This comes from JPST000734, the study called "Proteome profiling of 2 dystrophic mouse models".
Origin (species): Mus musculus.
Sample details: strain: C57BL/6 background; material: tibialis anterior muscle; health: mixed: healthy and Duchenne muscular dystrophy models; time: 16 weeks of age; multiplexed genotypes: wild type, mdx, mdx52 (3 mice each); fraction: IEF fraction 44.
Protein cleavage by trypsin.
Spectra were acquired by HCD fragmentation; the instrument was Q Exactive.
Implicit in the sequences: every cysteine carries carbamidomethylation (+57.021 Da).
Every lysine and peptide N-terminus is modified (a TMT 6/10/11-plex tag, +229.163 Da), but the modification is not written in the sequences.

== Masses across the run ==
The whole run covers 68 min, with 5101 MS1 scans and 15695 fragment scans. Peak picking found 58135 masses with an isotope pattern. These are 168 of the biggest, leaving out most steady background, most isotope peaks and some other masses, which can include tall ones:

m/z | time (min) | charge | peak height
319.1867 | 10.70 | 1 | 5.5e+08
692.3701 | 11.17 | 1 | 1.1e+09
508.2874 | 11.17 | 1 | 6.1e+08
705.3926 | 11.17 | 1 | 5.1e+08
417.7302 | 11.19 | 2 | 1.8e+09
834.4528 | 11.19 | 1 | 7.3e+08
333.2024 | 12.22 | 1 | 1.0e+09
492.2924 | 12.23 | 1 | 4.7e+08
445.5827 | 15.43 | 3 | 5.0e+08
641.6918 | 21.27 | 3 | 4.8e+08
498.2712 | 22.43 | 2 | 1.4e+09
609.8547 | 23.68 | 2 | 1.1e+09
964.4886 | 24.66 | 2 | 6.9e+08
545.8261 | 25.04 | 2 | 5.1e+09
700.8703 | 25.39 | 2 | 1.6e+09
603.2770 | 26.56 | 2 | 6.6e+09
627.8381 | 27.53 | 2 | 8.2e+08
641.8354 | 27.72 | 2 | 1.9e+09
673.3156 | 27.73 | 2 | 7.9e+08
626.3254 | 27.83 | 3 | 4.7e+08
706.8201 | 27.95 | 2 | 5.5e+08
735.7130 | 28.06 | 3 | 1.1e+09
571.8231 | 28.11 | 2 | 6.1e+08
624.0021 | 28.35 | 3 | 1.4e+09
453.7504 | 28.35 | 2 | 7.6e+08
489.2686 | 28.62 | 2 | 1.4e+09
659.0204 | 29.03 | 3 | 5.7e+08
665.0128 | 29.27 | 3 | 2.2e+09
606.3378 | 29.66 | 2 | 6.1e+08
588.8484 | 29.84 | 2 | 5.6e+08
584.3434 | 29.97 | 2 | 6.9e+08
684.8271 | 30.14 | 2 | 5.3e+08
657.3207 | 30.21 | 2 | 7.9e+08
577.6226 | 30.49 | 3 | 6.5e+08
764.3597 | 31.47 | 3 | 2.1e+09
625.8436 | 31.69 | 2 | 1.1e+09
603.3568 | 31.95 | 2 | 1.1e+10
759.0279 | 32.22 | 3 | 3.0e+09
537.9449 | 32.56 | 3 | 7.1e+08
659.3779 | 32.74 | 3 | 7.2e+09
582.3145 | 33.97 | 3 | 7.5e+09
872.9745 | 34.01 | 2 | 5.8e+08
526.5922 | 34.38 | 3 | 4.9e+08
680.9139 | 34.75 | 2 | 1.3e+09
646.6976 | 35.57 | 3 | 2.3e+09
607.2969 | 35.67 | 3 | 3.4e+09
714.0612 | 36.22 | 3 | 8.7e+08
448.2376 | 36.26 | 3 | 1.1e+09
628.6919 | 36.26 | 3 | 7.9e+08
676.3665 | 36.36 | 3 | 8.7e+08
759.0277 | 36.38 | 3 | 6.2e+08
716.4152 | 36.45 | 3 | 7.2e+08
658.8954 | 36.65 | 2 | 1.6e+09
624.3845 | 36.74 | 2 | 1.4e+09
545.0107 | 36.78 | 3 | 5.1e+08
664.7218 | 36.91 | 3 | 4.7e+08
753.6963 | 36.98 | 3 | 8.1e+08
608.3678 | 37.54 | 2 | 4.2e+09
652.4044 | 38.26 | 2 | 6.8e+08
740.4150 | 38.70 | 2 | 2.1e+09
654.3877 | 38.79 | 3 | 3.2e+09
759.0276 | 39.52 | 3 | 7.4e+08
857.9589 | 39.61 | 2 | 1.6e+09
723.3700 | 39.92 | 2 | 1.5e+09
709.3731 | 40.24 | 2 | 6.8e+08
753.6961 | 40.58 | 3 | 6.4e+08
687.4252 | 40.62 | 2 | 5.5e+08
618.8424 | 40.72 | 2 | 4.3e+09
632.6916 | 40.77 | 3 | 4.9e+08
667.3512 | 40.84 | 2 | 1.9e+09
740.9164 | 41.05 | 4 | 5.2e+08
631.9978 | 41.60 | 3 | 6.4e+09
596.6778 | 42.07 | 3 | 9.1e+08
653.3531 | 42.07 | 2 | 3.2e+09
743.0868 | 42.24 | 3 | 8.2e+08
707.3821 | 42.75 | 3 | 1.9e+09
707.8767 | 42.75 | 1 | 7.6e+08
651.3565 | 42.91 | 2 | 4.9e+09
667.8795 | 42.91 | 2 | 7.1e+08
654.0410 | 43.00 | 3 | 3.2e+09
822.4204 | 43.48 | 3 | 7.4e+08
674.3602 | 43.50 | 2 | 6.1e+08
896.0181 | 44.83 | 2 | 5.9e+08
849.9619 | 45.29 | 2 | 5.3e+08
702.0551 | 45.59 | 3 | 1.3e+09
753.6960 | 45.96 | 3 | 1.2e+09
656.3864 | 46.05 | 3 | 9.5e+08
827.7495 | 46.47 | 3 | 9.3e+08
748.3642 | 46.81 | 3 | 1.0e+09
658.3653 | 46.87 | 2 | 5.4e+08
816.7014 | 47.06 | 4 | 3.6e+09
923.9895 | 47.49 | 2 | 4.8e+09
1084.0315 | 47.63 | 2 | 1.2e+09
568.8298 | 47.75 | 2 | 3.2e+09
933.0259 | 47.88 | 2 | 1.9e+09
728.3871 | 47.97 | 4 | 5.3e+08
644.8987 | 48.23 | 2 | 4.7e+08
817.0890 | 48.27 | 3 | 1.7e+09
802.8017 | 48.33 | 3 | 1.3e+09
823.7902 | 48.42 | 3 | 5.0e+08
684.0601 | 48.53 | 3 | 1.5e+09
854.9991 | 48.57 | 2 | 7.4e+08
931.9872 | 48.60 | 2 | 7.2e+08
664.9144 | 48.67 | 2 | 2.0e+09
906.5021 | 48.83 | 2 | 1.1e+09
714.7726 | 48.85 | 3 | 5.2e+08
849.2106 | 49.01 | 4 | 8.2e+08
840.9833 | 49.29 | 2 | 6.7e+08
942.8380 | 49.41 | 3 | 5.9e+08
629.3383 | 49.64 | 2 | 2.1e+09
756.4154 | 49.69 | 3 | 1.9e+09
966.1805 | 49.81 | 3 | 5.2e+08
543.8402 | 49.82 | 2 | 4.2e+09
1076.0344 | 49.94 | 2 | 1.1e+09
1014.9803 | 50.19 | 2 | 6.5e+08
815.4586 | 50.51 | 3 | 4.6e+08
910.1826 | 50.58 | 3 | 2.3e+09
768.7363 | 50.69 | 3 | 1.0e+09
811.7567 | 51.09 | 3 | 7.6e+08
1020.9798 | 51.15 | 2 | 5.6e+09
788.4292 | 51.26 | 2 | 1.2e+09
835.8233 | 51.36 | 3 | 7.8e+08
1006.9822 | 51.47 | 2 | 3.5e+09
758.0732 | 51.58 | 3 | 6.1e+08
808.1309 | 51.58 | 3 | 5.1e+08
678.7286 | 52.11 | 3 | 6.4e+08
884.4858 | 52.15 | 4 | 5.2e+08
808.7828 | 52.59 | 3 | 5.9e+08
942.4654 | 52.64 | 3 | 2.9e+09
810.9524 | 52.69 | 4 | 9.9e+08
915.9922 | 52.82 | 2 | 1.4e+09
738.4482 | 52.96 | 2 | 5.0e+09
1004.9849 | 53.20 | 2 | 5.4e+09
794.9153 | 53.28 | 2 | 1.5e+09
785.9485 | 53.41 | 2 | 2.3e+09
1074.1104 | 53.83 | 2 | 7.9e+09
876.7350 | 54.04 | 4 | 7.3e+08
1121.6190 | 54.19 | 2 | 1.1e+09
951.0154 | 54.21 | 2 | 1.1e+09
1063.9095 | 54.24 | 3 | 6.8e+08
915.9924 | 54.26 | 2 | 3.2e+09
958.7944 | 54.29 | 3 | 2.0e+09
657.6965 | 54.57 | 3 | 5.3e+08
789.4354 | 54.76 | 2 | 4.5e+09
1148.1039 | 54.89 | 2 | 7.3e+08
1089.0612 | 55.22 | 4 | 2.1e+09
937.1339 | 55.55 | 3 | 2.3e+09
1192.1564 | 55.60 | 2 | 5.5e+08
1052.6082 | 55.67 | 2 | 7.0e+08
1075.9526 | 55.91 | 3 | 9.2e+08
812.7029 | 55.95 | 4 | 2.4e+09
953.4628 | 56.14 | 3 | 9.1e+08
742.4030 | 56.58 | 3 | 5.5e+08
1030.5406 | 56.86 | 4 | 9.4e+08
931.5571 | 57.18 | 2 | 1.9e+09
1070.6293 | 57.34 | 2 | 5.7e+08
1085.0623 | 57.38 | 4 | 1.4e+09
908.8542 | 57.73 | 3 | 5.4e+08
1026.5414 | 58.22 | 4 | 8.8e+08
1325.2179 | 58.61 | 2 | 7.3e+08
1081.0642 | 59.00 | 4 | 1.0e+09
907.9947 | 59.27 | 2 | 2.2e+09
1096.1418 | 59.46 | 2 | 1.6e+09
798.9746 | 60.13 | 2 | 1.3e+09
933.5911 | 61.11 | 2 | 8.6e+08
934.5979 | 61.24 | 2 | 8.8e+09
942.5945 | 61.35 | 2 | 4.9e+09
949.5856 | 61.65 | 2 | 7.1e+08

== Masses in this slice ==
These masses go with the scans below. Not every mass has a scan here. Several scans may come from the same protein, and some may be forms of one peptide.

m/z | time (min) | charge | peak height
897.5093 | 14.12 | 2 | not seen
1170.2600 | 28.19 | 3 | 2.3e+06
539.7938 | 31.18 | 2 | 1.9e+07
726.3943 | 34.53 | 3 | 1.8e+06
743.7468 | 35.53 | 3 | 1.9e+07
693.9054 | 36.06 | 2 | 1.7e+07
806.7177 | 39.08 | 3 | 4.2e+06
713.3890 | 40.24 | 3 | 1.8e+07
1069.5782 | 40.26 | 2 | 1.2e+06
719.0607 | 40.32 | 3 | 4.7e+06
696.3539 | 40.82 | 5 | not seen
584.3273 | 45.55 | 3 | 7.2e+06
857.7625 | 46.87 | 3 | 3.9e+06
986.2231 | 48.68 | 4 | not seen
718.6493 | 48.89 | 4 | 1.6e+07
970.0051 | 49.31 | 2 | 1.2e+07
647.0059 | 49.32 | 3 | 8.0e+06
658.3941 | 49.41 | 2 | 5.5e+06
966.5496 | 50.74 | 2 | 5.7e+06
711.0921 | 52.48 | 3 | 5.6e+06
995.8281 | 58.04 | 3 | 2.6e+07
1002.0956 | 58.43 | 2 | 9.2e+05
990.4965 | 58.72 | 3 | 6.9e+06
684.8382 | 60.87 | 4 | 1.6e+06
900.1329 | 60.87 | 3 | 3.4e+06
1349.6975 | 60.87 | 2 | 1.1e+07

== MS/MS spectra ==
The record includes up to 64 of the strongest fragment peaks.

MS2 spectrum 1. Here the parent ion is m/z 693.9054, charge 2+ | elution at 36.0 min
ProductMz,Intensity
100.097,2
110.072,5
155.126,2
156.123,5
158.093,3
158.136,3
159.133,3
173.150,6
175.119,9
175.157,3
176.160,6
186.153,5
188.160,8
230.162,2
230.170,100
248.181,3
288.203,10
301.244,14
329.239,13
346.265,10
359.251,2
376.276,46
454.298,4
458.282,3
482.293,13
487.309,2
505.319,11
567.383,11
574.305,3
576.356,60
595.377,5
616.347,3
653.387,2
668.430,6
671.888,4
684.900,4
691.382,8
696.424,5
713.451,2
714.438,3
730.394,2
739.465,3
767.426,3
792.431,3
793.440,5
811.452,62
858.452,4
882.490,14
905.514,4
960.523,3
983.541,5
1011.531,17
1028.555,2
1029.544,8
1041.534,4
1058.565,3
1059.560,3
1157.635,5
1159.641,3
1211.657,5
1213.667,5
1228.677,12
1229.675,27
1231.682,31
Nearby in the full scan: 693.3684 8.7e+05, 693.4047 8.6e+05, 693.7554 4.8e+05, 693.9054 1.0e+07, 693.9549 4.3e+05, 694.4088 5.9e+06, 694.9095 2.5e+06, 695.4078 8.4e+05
Peak annotations:
376.276: y1
505.319: y2
576.356: y3
691.382: y4
792.431: y5
905.514: y6
1058.565: y7
329.239: b1
482.293: b2
595.377: b3
696.424: b4
811.452: b5
882.490: b6
1011.531: b7
359.251: y1-NH3
487.309: y2-H2O
1041.534: y7-NH3
793.440: b5-H2O
301.244: a1
454.298: a2
567.383: a3
668.430: a4
983.541: a7
684.900: prec-H2O++
110.072: imm(H)
230.170: whole tag
1059.560: y7 iso1
Ranked matches: {"VH(ox)LTDAEK": "good"}
Protein: Beta-globin (Hbbt1, A8DUK2) (or a close relative)

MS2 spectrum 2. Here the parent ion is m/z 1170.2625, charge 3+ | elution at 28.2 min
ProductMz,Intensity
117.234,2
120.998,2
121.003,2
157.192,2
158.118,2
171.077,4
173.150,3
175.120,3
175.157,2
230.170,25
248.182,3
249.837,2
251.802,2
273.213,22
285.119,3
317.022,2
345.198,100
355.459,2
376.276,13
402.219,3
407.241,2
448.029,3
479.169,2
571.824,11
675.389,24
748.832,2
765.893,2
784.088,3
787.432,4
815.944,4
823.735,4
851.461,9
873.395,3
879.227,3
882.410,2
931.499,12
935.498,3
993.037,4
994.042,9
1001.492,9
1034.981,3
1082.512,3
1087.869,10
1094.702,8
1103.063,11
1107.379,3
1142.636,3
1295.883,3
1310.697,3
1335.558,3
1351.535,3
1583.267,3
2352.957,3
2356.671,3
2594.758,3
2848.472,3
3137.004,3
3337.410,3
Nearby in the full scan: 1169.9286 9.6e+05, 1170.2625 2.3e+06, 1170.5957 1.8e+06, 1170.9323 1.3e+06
Peak annotations: nothing assigned
Ranked matches: unknown

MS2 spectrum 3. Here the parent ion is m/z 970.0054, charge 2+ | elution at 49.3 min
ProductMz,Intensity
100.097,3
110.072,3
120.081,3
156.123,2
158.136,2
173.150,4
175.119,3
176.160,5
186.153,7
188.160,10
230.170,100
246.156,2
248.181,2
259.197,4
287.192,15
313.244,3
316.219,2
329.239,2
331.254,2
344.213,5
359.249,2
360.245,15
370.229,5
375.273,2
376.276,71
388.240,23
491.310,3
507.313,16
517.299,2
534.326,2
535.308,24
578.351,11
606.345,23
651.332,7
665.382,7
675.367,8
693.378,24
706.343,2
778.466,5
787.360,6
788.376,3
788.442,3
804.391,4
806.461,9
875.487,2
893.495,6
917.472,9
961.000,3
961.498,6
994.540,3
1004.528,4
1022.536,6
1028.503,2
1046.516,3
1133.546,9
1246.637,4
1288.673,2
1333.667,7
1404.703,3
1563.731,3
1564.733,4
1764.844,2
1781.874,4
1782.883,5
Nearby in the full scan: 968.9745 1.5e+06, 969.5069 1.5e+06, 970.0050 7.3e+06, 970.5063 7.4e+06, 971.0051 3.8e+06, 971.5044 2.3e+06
Peak annotations:
376.276: y1
651.332: y3
804.391: y4
917.472: y5
1046.516: y6
1133.546: y7
1246.637: y8
1333.667: y9
1404.703: y10
287.192: b1
388.240: b2
535.308: b3
606.345: b4
693.378: b5
806.461: b6
893.495: b7
1022.536: b8
1288.673: b10
1563.731: b12
359.249: y1-NH3
787.360: y4-NH3
1028.503: y6-H2O
370.229: b2-H2O
517.299: b3-H2O
675.367: b5-H2O
875.487: b7-H2O
1004.528: b8-H2O
259.197: a1
360.245: a2
507.313: a3
578.351: a4
665.382: a5
778.466: a6
994.540: a8
961.000: prec-H2O++
961.498: prec-NH3++
110.072: imm(H)
120.081: imm(F)
230.170: whole tag
1564.733: b12 iso1
Ranked matches: {"GTFASLSELH(ox)CDK": "good"}
Protein: Beta-globin (Hbbt1, A8DUK2) (or a close relative)

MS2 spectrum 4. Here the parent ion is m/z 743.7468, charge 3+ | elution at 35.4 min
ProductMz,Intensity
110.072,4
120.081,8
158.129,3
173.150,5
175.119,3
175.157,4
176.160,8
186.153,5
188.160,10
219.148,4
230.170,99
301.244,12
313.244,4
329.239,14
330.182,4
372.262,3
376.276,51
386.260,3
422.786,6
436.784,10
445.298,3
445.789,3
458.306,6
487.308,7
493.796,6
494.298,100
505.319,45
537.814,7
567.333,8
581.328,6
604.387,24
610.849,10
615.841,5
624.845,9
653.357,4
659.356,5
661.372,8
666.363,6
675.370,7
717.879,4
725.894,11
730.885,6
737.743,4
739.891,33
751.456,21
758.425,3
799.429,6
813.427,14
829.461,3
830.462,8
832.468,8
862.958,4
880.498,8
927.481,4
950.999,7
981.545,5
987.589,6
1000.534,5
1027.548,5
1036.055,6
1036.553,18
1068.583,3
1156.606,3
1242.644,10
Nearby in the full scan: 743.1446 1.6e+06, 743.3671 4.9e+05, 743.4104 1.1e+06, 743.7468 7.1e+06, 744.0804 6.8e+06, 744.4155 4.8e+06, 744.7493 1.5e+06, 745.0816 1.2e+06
Peak annotations:
376.276: y1
505.319: y2
604.387: y3
751.456: y4
880.498: y5
981.545: y6
1068.583: y7
1242.644: y9
950.999: y13++
329.239: b1
386.260: b2
372.262: b3++
436.784: b4++
987.589: b5
494.298: b5++
537.814: b6++
581.328: b7++
624.845: b8++
675.370: b9++
739.891: b10++
813.427: b11++
862.958: b12++
927.481: b13++
487.308: y2-H2O
615.841: b8-H2O++
666.363: b9-H2O++
730.885: b10-H2O++
301.244: a1
737.743: prec-H2O+++
659.356: int GKED
120.081: imm(F)
230.170: whole tag
Ranked matches: {"VGKEDSSSTEFVEK": "firm"}
Protein: Sorting nexin-2 (Snx2, Q9CWK8)

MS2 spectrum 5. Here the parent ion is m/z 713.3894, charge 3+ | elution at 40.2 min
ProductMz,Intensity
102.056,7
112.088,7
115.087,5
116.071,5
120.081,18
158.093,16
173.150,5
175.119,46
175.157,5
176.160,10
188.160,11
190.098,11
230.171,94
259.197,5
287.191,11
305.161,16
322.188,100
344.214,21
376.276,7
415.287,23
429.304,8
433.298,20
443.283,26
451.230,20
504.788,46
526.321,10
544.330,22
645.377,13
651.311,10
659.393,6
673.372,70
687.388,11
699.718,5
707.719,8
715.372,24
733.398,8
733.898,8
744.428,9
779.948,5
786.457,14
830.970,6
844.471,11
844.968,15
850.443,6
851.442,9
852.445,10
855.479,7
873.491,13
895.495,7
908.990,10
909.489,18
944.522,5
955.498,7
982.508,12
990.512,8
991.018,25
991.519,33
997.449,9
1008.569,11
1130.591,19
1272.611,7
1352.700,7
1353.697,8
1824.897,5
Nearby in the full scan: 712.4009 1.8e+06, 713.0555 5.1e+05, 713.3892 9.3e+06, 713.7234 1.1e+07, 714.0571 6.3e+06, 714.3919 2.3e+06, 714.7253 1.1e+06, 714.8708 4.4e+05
Peak annotations:
175.119: y1
322.188: y2
451.230: y3
651.311: y5
1008.569: y6
504.788: y6++
1352.700: y10
733.398: y11++
287.191: b1
344.214: b2
443.283: b3
544.330: b4
673.372: b5
786.457: b6
873.491: b7
944.522: b8
1130.591: b10
744.428: b11++
779.948: b12++
844.471: b13++
908.990: b14++
158.093: y1-NH3
305.161: y2-NH3
526.321: b4-H2O
855.479: b7-H2O
259.197: a1
415.287: a3
645.377: a5
707.719: prec-NH3+++
429.304: int KA
687.388: int KAEE
102.056: imm(E)
112.088: imm(R-NH3)
120.081: imm(F)
230.171: whole tag
733.898: y11++ iso1
844.968: b13++ iso1
909.489: b14++ iso1
1353.697: y10 iso1
Ranked matches: {"GGVTEISAADKAEEFR": "firm"}
Protein: Xaa-Pro aminopeptidase 1 (Xpnpep1, Q6P1B1)

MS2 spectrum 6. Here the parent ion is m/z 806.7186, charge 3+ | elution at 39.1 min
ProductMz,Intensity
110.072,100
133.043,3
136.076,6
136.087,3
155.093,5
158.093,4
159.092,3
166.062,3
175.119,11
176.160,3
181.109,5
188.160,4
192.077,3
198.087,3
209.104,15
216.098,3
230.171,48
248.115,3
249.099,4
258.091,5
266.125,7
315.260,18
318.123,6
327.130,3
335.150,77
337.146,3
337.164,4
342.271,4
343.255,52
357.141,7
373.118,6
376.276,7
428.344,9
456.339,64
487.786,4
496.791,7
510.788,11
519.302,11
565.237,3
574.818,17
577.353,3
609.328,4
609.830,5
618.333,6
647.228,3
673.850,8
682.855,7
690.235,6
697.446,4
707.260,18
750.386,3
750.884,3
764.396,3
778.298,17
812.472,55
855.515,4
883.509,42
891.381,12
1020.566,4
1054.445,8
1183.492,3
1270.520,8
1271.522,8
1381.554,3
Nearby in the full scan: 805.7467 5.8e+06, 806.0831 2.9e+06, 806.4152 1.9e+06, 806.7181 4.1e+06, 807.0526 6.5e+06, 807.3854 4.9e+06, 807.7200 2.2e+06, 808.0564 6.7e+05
Peak annotations:
175.119: y1
335.150: y2
707.260: y5
778.298: y6
891.381: y7
1054.445: y8
1183.492: y9
1270.520: y10
343.255: b1
456.339: b2
697.446: b5
812.472: b6
883.509: b7
1020.566: b8
510.788: b8++
574.818: b9++
618.333: b10++
682.855: b11++
158.093: y1-NH3
318.123: y2-NH3
690.235: y5-NH3
1381.554: y11-NH3
609.328: b10-H2O++
673.850: b11-H2O++
315.260: a1
428.344: a2
855.515: a7
181.109: int AH-CO
198.087: int QS-H2O
209.104: int AH
216.098: int QS
258.091: int PC
266.125: int HQ
337.164: int AHQ
357.141: int PSGD
373.118: int PCD
565.237: int PSGDAH
110.072: imm(H)
133.043: imm(C(cam))
136.076: imm(Y)
230.171: whole tag
609.830: b10-H2O++ iso1
1271.522: y10 iso1
Ranked matches: {"IIPSGDAHQSEYIAPCDCR": "firm"}
Protein: Xaa-Pro aminopeptidase 1 (Xpnpep1, Q6P1B1)

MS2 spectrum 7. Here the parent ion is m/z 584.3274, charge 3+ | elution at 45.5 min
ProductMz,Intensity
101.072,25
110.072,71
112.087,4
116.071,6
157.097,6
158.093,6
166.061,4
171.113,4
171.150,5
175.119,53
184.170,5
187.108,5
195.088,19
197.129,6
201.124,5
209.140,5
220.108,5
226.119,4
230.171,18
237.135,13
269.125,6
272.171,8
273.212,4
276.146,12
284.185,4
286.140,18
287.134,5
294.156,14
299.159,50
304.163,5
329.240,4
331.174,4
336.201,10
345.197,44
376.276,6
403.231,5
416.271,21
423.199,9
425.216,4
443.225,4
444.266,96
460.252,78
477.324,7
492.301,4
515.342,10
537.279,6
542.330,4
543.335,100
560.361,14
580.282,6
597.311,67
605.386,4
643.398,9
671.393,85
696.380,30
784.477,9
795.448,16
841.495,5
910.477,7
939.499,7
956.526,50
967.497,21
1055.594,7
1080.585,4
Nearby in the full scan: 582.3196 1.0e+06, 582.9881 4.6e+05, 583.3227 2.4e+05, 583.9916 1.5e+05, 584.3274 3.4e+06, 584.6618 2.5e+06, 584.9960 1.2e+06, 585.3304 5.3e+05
Peak annotations:
175.119: y1
304.163: y2
403.231: y3
460.252: y4
597.311: y5
299.159: y5++
696.380: y6
795.448: y7
910.477: y8
967.497: y9
1080.585: y10
345.197: b1
444.266: b2
543.335: b3
671.393: b4
784.477: b5
841.495: b6
956.526: b7
1055.594: b8
158.093: y1-NH3
287.134: y2-NH3
443.225: y4-NH3
580.282: y5-NH3
939.499: b7-NH3
416.271: a2
515.342: a3
643.398: a4
157.097: int GV
171.113: int LG
195.088: int HG
209.140: int VH-CO
237.135: int VH
286.140: int LGD
294.156: int VHG
336.201: int VVH
423.199: int HGVE
101.072: imm(Q)
110.072: imm(H)
112.087: imm(R-NH3)
230.171: whole tag
Ranked matches: {"DVVQLGDVVHGVER": "firm"}
Protein: NAD-dependent protein deacetylase sirtuin-3 (Sirt3, Q8R104)

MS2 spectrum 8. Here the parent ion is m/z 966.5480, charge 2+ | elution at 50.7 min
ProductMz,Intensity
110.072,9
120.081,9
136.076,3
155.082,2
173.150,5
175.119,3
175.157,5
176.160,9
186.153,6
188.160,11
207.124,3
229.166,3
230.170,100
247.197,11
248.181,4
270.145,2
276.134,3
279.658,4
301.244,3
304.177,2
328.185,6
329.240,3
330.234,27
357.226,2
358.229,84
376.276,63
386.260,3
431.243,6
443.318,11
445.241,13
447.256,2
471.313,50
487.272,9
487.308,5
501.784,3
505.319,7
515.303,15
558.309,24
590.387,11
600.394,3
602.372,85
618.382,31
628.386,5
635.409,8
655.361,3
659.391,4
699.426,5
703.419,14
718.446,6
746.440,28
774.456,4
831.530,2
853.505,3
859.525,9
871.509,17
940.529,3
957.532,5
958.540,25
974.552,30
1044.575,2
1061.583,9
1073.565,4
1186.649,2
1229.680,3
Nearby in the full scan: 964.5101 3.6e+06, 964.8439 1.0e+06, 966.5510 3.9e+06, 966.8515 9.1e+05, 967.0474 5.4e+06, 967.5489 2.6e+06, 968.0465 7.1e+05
Peak annotations:
376.276: y1
505.319: y2
602.372: y3
703.419: y4
774.456: y5
871.509: y6
958.540: y7
1073.565: y8
1186.649: y9
358.229: b1
471.313: b2
618.382: b3
746.440: b4
859.525: b5
974.552: b6
1061.583: b7
1229.680: b9
487.308: y2-H2O
853.505: y6-H2O
940.529: y7-H2O
330.234: a1
443.318: a2
590.387: a3
718.446: a4
831.530: a5
957.532: prec-H2O++
270.145: int PAT
276.134: int FQ
120.081: imm(F)
230.170: whole tag
Ranked matches: {"QLFQLDSPATPEK": "firm"}
Protein: Xanthine dehydrogenase/oxidase (Xdh, Q00519)

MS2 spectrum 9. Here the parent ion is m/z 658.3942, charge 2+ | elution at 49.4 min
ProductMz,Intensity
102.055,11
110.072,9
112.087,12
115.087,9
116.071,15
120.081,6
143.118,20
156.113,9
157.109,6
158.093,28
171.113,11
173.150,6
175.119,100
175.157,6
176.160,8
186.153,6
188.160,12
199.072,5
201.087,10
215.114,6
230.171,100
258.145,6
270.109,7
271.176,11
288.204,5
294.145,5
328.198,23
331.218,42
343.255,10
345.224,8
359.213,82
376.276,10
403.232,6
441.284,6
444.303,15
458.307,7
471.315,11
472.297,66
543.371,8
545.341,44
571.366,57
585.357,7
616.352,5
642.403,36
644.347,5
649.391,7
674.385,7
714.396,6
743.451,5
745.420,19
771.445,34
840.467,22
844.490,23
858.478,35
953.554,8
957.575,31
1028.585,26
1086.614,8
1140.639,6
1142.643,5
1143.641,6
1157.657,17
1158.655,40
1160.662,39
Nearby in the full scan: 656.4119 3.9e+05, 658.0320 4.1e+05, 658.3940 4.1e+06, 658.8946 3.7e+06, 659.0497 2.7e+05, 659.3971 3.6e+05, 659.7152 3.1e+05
Peak annotations:
175.119: y1
288.204: y2
345.224: y3
458.307: y4
545.341: y5
674.385: y6
745.420: y7
844.490: y8
957.575: y9
359.213: b1
472.297: b2
571.366: b3
642.403: b4
771.445: b5
858.478: b6
1028.585: b8
157.109: y1-H2O
158.093: y1-NH3
271.176: y2-NH3
328.198: y3-NH3
441.284: y4-NH3
840.467: b6-H2O
953.554: b7-H2O
331.218: a1
444.303: a2
543.371: a3
743.451: a5
649.391: prec-H2O++
143.118: int VA-CO
171.113: int VA
201.087: int AE
258.145: int SLG
102.055: imm(E)
112.087: imm(R-NH3)
230.171: whole tag
Ranked matches: {"ELVAESLGIR": "firm"}
Protein: Cdc42-interacting protein 4 (Trip10, Q8CJ53)

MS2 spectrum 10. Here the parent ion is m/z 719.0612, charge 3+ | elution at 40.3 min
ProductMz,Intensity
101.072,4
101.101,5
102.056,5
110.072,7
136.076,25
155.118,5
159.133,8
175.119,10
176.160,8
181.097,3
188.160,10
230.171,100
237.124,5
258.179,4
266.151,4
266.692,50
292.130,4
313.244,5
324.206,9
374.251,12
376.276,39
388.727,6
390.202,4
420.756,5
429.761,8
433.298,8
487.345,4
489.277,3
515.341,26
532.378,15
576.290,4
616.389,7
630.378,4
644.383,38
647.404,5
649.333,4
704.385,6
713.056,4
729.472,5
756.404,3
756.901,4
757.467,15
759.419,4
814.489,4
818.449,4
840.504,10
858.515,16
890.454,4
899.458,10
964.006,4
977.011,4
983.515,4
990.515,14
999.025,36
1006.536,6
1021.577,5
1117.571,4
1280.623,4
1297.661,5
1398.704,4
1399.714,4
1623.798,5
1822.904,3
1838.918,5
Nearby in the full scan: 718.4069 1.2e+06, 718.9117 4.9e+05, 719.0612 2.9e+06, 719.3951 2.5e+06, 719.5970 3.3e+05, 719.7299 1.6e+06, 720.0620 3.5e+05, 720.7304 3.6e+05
Peak annotations: nothing assigned
Ranked matches: unassigned

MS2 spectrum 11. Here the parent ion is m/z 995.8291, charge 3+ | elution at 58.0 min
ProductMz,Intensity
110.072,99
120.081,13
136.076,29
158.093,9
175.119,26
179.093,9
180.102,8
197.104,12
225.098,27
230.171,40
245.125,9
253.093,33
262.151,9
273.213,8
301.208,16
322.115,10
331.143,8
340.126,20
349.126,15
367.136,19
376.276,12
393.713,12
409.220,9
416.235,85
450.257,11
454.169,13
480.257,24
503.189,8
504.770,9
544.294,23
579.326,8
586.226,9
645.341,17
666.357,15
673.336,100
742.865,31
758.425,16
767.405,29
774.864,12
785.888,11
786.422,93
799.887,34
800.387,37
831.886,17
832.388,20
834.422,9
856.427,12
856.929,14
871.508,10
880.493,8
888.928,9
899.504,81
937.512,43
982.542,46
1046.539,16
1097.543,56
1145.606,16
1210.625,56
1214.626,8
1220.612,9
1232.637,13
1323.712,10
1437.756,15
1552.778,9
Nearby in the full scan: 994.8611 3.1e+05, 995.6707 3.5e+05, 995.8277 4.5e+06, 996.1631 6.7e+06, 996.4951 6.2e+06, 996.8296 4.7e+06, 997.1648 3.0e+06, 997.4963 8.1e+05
Peak annotations:
175.119: y1
262.151: y2
409.220: y3
480.257: y4
579.326: y5
666.357: y6
767.405: y7
880.493: y8
937.512: y9
1097.543: y10
1210.625: y11
1323.712: y12
1437.756: y13
1552.778: y14
301.208: b1
416.235: b2
544.294: b3
673.336: b4
786.422: b5
899.504: b6
1046.539: b7
774.864: b11++
831.886: b12++
158.093: y1-NH3
245.125: y2-NH3
982.542: b7-CH4SO
1145.606: b8-CH4SO
1232.637: b9-CH4SO
273.213: a1
645.341: a4
758.425: a5
871.508: a6
197.104: int SH-CO
225.098: int SH
253.093: int HD
322.115: int SHD-H2O
331.143: int ICG
340.126: int SHD
367.136: int HDN
454.169: int SHDN
503.189: int YSHD
110.072: imm(H)
120.081: imm(F)
136.076: imm(Y)
230.171: whole tag
832.388: b12++ iso1
Ranked matches: {"ADQELLM(ox)YSHDNIICGITSVAFSR": "firm"}
Protein: Guanine nucleotide-binding protein G(I)/G(S)/G(T) subunit beta-2 (Gnb2, P62880)

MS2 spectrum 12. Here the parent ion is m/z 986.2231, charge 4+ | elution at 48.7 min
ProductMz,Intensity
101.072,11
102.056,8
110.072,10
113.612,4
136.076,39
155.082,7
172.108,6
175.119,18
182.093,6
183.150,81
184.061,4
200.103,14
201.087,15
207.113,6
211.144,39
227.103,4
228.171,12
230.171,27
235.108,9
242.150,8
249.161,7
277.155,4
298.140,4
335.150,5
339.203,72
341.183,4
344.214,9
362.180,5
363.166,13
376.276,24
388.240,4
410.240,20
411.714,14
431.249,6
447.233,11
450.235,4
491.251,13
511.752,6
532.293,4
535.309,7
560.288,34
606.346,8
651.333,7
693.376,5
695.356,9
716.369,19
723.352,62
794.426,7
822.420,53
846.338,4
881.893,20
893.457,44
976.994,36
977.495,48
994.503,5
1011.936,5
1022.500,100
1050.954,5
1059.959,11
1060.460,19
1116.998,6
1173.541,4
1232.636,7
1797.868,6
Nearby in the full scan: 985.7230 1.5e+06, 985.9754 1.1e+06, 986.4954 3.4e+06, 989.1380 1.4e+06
Peak annotations:
175.119: y1
491.251: y3
881.893: y14++
1059.959: y18++
344.214: b1
431.249: b2
560.288: b3
723.352: b4
822.420: b5
893.457: b6
1022.500: b7
1232.636: b9
846.338: y6-NH3
1050.954: y18-H2O++
532.293: a3
695.356: a4
794.426: a5
994.503: a7
172.108: int QA-CO
183.150: int PI-CO
200.103: int QA
201.087: int AE
207.113: int AY-CO
211.144: int PI
227.103: int EP
235.108: int AY
242.150: int IQ
249.161: int YI-CO
277.155: int YI
298.140: int AEP
339.203: int PIQ
363.166: int QAY
410.240: int PIQA
101.072: imm(Q)
102.056: imm(E)
110.072: imm(H)
136.076: imm(Y)
230.171: whole tag
1060.460: y18++ iso1
Ranked matches: {"NSEYVAEPIQAYIIPSGDAHQSEYIAPCDCRR isolated at M+3": "fair", "NSEYVAEPIQAYIIPSGDAHQ(deam)SEYIAPCDCRR isolated at M+2": "speculative"}
A deamidated peptide is hard to tell from a heavier isotope of the unmodified one.
Protein: Xaa-Pro aminopeptidase 1 (Xpnpep1, Q6P1B1)

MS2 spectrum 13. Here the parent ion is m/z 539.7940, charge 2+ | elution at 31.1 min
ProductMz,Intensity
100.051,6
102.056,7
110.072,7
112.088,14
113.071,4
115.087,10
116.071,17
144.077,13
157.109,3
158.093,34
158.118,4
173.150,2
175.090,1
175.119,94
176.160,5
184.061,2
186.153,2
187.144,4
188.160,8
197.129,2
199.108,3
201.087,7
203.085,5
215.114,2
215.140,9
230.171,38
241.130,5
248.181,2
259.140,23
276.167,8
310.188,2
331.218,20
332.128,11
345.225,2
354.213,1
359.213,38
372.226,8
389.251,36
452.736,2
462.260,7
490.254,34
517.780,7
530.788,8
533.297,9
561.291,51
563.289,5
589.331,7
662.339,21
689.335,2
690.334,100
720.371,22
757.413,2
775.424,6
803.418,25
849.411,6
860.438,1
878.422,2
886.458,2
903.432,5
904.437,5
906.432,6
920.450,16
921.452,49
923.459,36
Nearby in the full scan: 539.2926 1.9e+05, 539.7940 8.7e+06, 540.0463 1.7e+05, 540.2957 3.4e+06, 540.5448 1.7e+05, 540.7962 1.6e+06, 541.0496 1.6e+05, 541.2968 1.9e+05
Peak annotations:
175.119: y1
276.167: y2
389.251: y3
589.331: y5
720.371: y6
359.213: b1
490.254: b2
561.291: b3
690.334: b4
803.418: b5
157.109: y1-H2O
158.093: y1-NH3
259.140: y2-NH3
372.226: y3-NH3
886.458: b6-H2O
331.218: a1
462.260: a2
533.297: a3
662.339: a4
775.424: a5
530.788: prec-H2O++
175.090: int MA-CO
187.144: int LT-CO
197.129: int LT-H2O
201.087: int AE
203.085: int MA
215.140: int LT
332.128: int MAE
102.056: imm(E)
112.088: imm(R-NH3)
230.171: whole tag
Ranked matches: {"EMAELTR": "firm"}
Protein: Spectrin beta chain, non-erythrocytic 1 (Sptbn1, Q62261) (or a close relative)

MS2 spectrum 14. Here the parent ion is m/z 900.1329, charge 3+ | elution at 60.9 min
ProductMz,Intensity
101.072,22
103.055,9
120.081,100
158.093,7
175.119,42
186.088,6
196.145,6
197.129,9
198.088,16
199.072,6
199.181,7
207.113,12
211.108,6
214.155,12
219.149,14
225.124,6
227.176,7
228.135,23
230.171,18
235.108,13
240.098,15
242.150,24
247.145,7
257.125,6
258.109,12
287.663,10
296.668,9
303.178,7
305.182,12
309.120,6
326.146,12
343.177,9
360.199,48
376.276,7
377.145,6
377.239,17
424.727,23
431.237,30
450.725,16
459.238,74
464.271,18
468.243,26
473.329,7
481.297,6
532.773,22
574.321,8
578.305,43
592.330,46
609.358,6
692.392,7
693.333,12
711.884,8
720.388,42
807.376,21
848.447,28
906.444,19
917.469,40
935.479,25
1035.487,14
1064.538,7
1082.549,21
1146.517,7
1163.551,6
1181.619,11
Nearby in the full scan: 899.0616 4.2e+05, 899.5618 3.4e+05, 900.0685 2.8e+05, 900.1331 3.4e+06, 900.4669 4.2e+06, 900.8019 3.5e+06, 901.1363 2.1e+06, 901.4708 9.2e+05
Peak annotations:
175.119: y1
303.178: y2
360.199: y3
431.237: y4
578.305: y5
693.333: y6
807.376: y7
906.444: y8
1035.487: y9
1163.551: y10
377.239: b1
464.271: b2
592.330: b3
720.388: b4
848.447: b5
935.479: b6
1082.549: b7
1181.619: b8
158.093: y1-NH3
343.177: y3-NH3
1146.517: y10-NH3
574.321: b3-H2O
917.469: b6-H2O
1064.538: b7-H2O
692.392: a4
186.088: int GQ
199.181: int LL-CO
207.113: int SF-CO
214.155: int QL-CO
219.149: int FV-CO
227.176: int LL
228.135: int VQ
235.108: int SF
240.098: int QE-H2O
242.150: int QL
247.145: int FV
257.125: int QQ
258.109: int QE
377.145: int NDF
101.072: imm(Q)
120.081: imm(F)
230.171: whole tag
Ranked matches: {"FSQQQSFVQLLQEVNDFAGQR": "firm"}
Protein: Cdc42-interacting protein 4 (Trip10, Q8CJ53)

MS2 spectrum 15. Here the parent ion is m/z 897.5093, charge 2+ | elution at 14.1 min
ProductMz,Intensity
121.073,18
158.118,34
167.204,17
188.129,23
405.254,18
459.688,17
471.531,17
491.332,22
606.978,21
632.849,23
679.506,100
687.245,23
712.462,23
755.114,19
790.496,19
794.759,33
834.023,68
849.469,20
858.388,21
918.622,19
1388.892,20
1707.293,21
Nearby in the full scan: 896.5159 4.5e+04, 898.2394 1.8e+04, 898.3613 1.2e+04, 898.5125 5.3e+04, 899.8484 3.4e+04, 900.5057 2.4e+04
Peak annotations: nothing assigned
Ranked matches: none found

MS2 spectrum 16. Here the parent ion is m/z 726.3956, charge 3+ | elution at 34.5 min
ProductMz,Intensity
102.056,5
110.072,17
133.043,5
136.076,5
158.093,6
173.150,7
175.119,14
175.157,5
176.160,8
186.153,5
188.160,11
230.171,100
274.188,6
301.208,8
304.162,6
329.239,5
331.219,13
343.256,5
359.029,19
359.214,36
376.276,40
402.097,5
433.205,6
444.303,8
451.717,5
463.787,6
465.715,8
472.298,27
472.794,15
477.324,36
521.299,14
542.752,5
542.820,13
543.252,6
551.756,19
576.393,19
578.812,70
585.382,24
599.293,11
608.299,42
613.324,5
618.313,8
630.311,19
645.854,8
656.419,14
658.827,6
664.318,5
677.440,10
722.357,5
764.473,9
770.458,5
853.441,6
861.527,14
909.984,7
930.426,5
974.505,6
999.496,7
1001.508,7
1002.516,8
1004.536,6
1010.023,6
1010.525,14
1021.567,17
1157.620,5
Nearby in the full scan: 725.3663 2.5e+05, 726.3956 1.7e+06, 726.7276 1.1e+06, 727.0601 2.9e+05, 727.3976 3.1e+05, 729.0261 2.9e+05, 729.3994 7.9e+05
Peak annotations:
376.276: y1
477.324: y2
576.393: y3
677.440: y4
764.473: y5
861.527: y6
853.441: y13++
909.984: y14++
359.214: b1
472.298: b2
585.382: b3
656.419: b4
770.458: b5
463.787: b6++
521.299: b7++
578.812: b8++
658.827: b9++
1004.536: y7-NH3
331.219: a1
444.303: a2
102.056: imm(E)
133.043: imm(C(cam))
230.171: whole tag
Ranked matches: {"ELLANRDDCPSTVTK": "firm"}
Protein: Resistin-like gamma (Retnlg, Q8K426)

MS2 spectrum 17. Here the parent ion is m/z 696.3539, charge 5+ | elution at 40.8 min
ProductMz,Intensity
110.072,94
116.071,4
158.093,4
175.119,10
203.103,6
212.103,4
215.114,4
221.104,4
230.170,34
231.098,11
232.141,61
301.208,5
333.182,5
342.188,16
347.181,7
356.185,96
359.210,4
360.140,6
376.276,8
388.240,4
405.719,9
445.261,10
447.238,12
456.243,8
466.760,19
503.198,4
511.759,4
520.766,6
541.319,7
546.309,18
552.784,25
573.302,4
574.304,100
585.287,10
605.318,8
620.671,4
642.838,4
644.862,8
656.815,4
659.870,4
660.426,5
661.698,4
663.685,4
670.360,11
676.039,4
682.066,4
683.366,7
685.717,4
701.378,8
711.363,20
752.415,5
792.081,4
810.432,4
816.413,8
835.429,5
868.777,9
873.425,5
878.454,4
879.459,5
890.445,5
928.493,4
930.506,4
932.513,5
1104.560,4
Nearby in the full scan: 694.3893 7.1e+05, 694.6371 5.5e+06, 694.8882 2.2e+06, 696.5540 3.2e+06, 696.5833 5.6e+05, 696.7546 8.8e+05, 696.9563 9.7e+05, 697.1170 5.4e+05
Peak annotations:
175.119: y1
232.141: y2
932.513: y6
466.760: y6++
1104.560: y8
552.784: y8++
301.208: b1
388.240: b2
445.261: b3
574.304: b4
711.363: b5
356.185: b5++
810.432: b6
405.719: b6++
456.243: b7++
520.766: b8++
585.287: b9++
656.815: b10++
158.093: y1-NH3
215.114: y2-NH3
347.181: b5-H2O++
447.238: b7-H2O++
511.759: b8-H2O++
546.309: a4
683.366: a5
203.103: int TE-CO
231.098: int TE
360.140: int TEE
503.198: int TEEE(me)
701.378: int DKNN
110.072: imm(H)
230.170: whole tag
Ranked matches: {"ASGEHVTEEE(me)IESLM(ox)KDGDKNNDGR": "fair", "ASGEHVTEE(me)EIESLM(ox)KDGDKNNDGR": "speculative", "ASGEHVTEEEIE(me)SLM(ox)KDGDKNNDGR": "speculative"}
The fragments leave the site open.
Protein: Troponin C, skeletal muscle (Tnnc2, P20801)

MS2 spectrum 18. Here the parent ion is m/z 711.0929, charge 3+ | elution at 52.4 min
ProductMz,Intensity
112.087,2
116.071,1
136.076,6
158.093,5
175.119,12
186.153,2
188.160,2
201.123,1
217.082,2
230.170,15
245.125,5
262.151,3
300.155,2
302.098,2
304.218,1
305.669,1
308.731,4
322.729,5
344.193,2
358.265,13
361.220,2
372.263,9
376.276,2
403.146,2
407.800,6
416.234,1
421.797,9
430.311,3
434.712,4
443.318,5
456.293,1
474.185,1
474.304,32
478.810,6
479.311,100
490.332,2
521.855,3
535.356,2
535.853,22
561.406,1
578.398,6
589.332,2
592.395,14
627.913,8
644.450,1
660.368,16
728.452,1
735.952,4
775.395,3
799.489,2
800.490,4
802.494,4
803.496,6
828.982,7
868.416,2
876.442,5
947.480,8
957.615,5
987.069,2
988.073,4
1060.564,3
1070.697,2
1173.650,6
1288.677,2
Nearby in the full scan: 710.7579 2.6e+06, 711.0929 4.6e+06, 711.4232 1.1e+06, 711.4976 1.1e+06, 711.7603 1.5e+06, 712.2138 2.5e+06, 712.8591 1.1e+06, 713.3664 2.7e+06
Peak annotations:
175.119: y1
262.151: y2
361.220: y3
474.304: y4
589.332: y5
660.368: y6
775.395: y7
876.442: y8
947.480: y9
1060.564: y10
1173.650: y11
1288.677: y12
644.450: b2
322.729: b2++
372.263: b3++
421.797: b4++
957.615: b5
479.311: b5++
1070.697: b6
535.853: b6++
592.395: b7++
627.913: b8++
735.952: b10++
828.982: b12++
158.093: y1-NH3
245.125: y2-NH3
344.193: y3-NH3
456.293: y4-H2O
217.082: int TD
300.155: int ADI
302.098: int DAD
403.146: int TDAD
112.087: imm(R-NH3)
230.170: whole tag
Ranked matches: {"GKVVDLLATDADIVSR isolated at M+1": "firm"}
Protein: Adenylosuccinate synthetase isozyme 1 (Adss1, P28650)

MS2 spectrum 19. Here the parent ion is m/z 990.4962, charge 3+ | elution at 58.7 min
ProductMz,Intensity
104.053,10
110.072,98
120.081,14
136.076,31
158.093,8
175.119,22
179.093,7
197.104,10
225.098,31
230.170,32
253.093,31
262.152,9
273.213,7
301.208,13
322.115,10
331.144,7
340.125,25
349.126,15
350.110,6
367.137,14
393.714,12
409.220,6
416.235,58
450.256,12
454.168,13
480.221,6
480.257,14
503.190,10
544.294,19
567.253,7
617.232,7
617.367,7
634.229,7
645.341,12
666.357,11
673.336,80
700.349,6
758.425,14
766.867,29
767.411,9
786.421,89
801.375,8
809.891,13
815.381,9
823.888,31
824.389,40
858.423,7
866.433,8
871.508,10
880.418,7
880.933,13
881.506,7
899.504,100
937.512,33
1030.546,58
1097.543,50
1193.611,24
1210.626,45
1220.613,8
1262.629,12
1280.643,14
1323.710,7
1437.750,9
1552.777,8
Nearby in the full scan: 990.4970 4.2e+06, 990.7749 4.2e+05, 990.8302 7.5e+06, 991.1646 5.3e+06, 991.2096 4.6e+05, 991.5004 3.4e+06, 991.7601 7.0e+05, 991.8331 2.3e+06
Against scan 11, the neutral mass is about 16.00 Da lighter. The peaks in common include that scan's y6, y7, y9, y10, y11, y12, y13 and y14. Shifted by that mass, divided by the ion's charge: scan 11's b7 to 1030.546, b11++ to 766.867, b12++ to 823.888.
Peak annotations:
175.119: y1
262.152: y2
409.220: y3
480.257: y4
666.357: y6
767.411: y7
937.512: y9
1097.543: y10
1210.626: y11
1323.710: y12
1437.750: y13
1552.777: y14
301.208: b1
416.235: b2
544.294: b3
673.336: b4
786.421: b5
899.504: b6
1030.546: b7
1193.611: b8
1280.643: b9
766.867: b11++
823.888: b12++
158.093: y1-NH3
1262.629: b9-H2O
700.349: b10-H2O++
815.381: b12-NH3++
273.213: a1
645.341: a4
758.425: a5
871.508: a6
197.104: int SH-CO
225.098: int SH
253.093: int HD
322.115: int SHD-H2O
331.144: int ICG
340.125: int SHD
367.137: int HDN
454.168: int SHDN
480.221: int HDNI
503.190: int YSHD
104.053: imm(M)
110.072: imm(H)
120.081: imm(F)
136.076: imm(Y)
230.170: whole tag
824.389: b12++ iso1
Ranked matches: {"ADQELLMYSHDNIICGITSVAFSR": "firm"}
Protein: Guanine nucleotide-binding protein G(I)/G(S)/G(T) subunit beta-2 (Gnb2, P62880)

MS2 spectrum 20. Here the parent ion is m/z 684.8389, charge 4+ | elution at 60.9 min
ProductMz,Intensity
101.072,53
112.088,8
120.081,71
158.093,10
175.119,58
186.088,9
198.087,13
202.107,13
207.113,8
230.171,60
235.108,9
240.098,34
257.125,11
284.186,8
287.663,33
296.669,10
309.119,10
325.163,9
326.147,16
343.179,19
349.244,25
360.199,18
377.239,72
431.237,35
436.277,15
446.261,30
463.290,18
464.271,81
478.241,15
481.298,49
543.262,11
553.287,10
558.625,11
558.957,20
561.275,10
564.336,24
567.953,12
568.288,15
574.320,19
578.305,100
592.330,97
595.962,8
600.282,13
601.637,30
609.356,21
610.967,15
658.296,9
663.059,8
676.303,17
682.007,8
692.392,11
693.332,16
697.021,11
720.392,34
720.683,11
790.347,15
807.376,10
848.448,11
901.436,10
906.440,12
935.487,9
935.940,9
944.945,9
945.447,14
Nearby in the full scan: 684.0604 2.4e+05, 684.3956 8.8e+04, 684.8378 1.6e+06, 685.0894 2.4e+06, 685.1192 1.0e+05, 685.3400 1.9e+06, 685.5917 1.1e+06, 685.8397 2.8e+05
Compared with scan 14, this peptide measures about 37.95 Da heavier. Recurring here: that scan's b6, y1, y3, y4, y5, y6, y7 and y8.
Peak annotations:
175.119: y1
360.199: y3
431.237: y4
578.305: y5
693.332: y6
807.376: y7
906.440: y8
901.436: y15++
944.945: y16++
377.239: b1
464.271: b2
592.330: b3
720.392: b4
848.448: b5
935.487: b6
158.093: y1-NH3
561.275: y5-NH3
676.303: y6-NH3
790.347: y7-NH3
935.940: y16-H2O++
446.261: b2-H2O
574.320: b3-H2O
349.244: a1
436.277: a2
564.336: a3
692.392: a4
186.088: int GQ
207.113: int SF-CO
235.108: int SF
257.125: int QQ
101.072: imm(Q)
112.088: imm(R-NH3)
120.081: imm(F)
230.171: whole tag
945.447: y16++ iso1
Ranked matches: {"FSQQQSFVQLLQEVNDFAGQR, carrying a calcium ion in place of two protons (+37.947 Da) at an undetermined site": "good"}
Protein: Cdc42-interacting protein 4 (Trip10, Q8CJ53)

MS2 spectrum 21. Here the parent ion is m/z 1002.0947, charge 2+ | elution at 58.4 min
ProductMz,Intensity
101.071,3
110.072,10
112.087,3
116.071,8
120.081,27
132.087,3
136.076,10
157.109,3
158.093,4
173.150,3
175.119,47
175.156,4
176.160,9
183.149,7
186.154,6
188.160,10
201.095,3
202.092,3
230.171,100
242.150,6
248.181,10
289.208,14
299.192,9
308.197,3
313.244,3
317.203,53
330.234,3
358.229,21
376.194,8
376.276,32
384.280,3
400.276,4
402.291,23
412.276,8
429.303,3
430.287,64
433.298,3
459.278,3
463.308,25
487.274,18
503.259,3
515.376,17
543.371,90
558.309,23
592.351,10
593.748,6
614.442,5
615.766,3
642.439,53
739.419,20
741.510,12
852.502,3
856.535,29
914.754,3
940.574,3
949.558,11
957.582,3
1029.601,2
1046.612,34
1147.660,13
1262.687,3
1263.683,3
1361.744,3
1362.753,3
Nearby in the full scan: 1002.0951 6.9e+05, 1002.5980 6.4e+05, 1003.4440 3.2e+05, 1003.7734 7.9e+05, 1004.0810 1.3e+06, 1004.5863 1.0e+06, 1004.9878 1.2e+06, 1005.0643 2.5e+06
Peak annotations:
376.276: y1
463.308: y2
592.351: y3
739.419: y4
852.502: y5
949.558: y6
1046.612: y7
1147.660: y8
1262.687: y9
1361.744: y10
317.203: b1
430.287: b2
543.371: b3
642.439: b4
741.510: b5
856.535: b6
957.582: b7
412.276: b2-H2O
289.208: a1
402.291: a2
515.376: a3
614.442: a4
308.197: int PPI
120.081: imm(F)
230.171: whole tag
1263.683: y9 iso1
1362.753: y10 iso1
Ranked matches: {"SILVVDTPPIFESK": "firm"}
Protein: GTPase IMAP family member 3 (Gimap3, Q99MI6) (or a close relative)

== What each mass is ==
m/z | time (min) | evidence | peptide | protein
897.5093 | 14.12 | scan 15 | unknown | -
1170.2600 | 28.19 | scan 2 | unknown | -
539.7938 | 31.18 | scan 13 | EMAELTR | Sptbn1 (or a close relative)
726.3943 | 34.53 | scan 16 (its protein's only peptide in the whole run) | ELLANRDDCPSTVTK | Retnlg (rests on one peptide)
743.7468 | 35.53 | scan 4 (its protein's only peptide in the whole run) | VGKEDSSSTEFVEK | Snx2 (rests on one peptide)
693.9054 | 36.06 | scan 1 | VH(ox)LTDAEK | Hbbt1 (or a close relative)
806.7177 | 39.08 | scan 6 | IIPSGDAHQSEYIAPCDCR | Xpnpep1
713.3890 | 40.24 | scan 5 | GGVTEISAADKAEEFR | Xpnpep1
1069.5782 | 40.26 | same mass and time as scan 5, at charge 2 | GGVTEISAADKAEEFR | Xpnpep1
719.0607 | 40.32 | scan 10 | unknown | -
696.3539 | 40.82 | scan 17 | ASGEHVTEEE(me)IESLM(ox)KDGDKNNDGR (site uncertain) | Tnnc2
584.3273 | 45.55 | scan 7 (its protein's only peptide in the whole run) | DVVQLGDVVHGVER | Sirt3 (rests on one peptide)
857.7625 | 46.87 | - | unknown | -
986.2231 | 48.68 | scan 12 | NSEYVAEPIQAYIIPSGDAHQSEYIAPCDCRR isolated at M+3 (uncertain) | Xpnpep1
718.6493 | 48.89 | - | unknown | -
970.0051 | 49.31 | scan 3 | GTFASLSELH(ox)CDK | Hbbt1 (or a close relative)
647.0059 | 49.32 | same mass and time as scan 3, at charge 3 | GTFASLSELH(ox)CDK | Hbbt1 (or a close relative)
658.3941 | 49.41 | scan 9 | ELVAESLGIR | Trip10
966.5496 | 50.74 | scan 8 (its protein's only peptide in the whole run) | QLFQLDSPATPEK | Xdh (rests on one peptide)
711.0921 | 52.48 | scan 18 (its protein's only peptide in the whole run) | GKVVDLLATDADIVSR isolated at M+1 | Adss1 (rests on one peptide)
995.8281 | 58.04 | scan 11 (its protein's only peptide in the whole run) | ADQELLM(ox)YSHDNIICGITSVAFSR | Gnb2 (rests on one peptide)
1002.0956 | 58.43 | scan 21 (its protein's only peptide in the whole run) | SILVVDTPPIFESK | Gimap3 (or a close relative) (rests on one peptide)
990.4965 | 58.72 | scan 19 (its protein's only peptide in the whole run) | ADQELLMYSHDNIICGITSVAFSR | Gnb2 (rests on one peptide)
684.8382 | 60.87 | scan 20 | FSQQQSFVQLLQEVNDFAGQR and a calcium ion in place of two protons (+37.947 Da), position not fixed by the fragments | Trip10
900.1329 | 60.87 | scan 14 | FSQQQSFVQLLQEVNDFAGQR | Trip10
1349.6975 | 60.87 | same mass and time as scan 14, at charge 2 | FSQQQSFVQLLQEVNDFAGQR | Trip10

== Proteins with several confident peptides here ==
- Scans 1 and 3: 2 peptides of Beta-globin (Hbbt1, A8DUK2). These scans cover residues 2-9 and 88-100 of its 151 residues. Each could also come from a close relative.
- Scans 5, 6 and 12: 3 peptides of Xaa-Pro aminopeptidase 1 (Xpnpep1, Q6P1B1). These scans cover residues 19-50 and 355-370 of its 623 residues.
- Scans 9, 14 and 20: 2 peptides of Cdc42-interacting protein 4 (Trip10, Q8CJ53). These scans cover residues 67-97 of its 603 residues.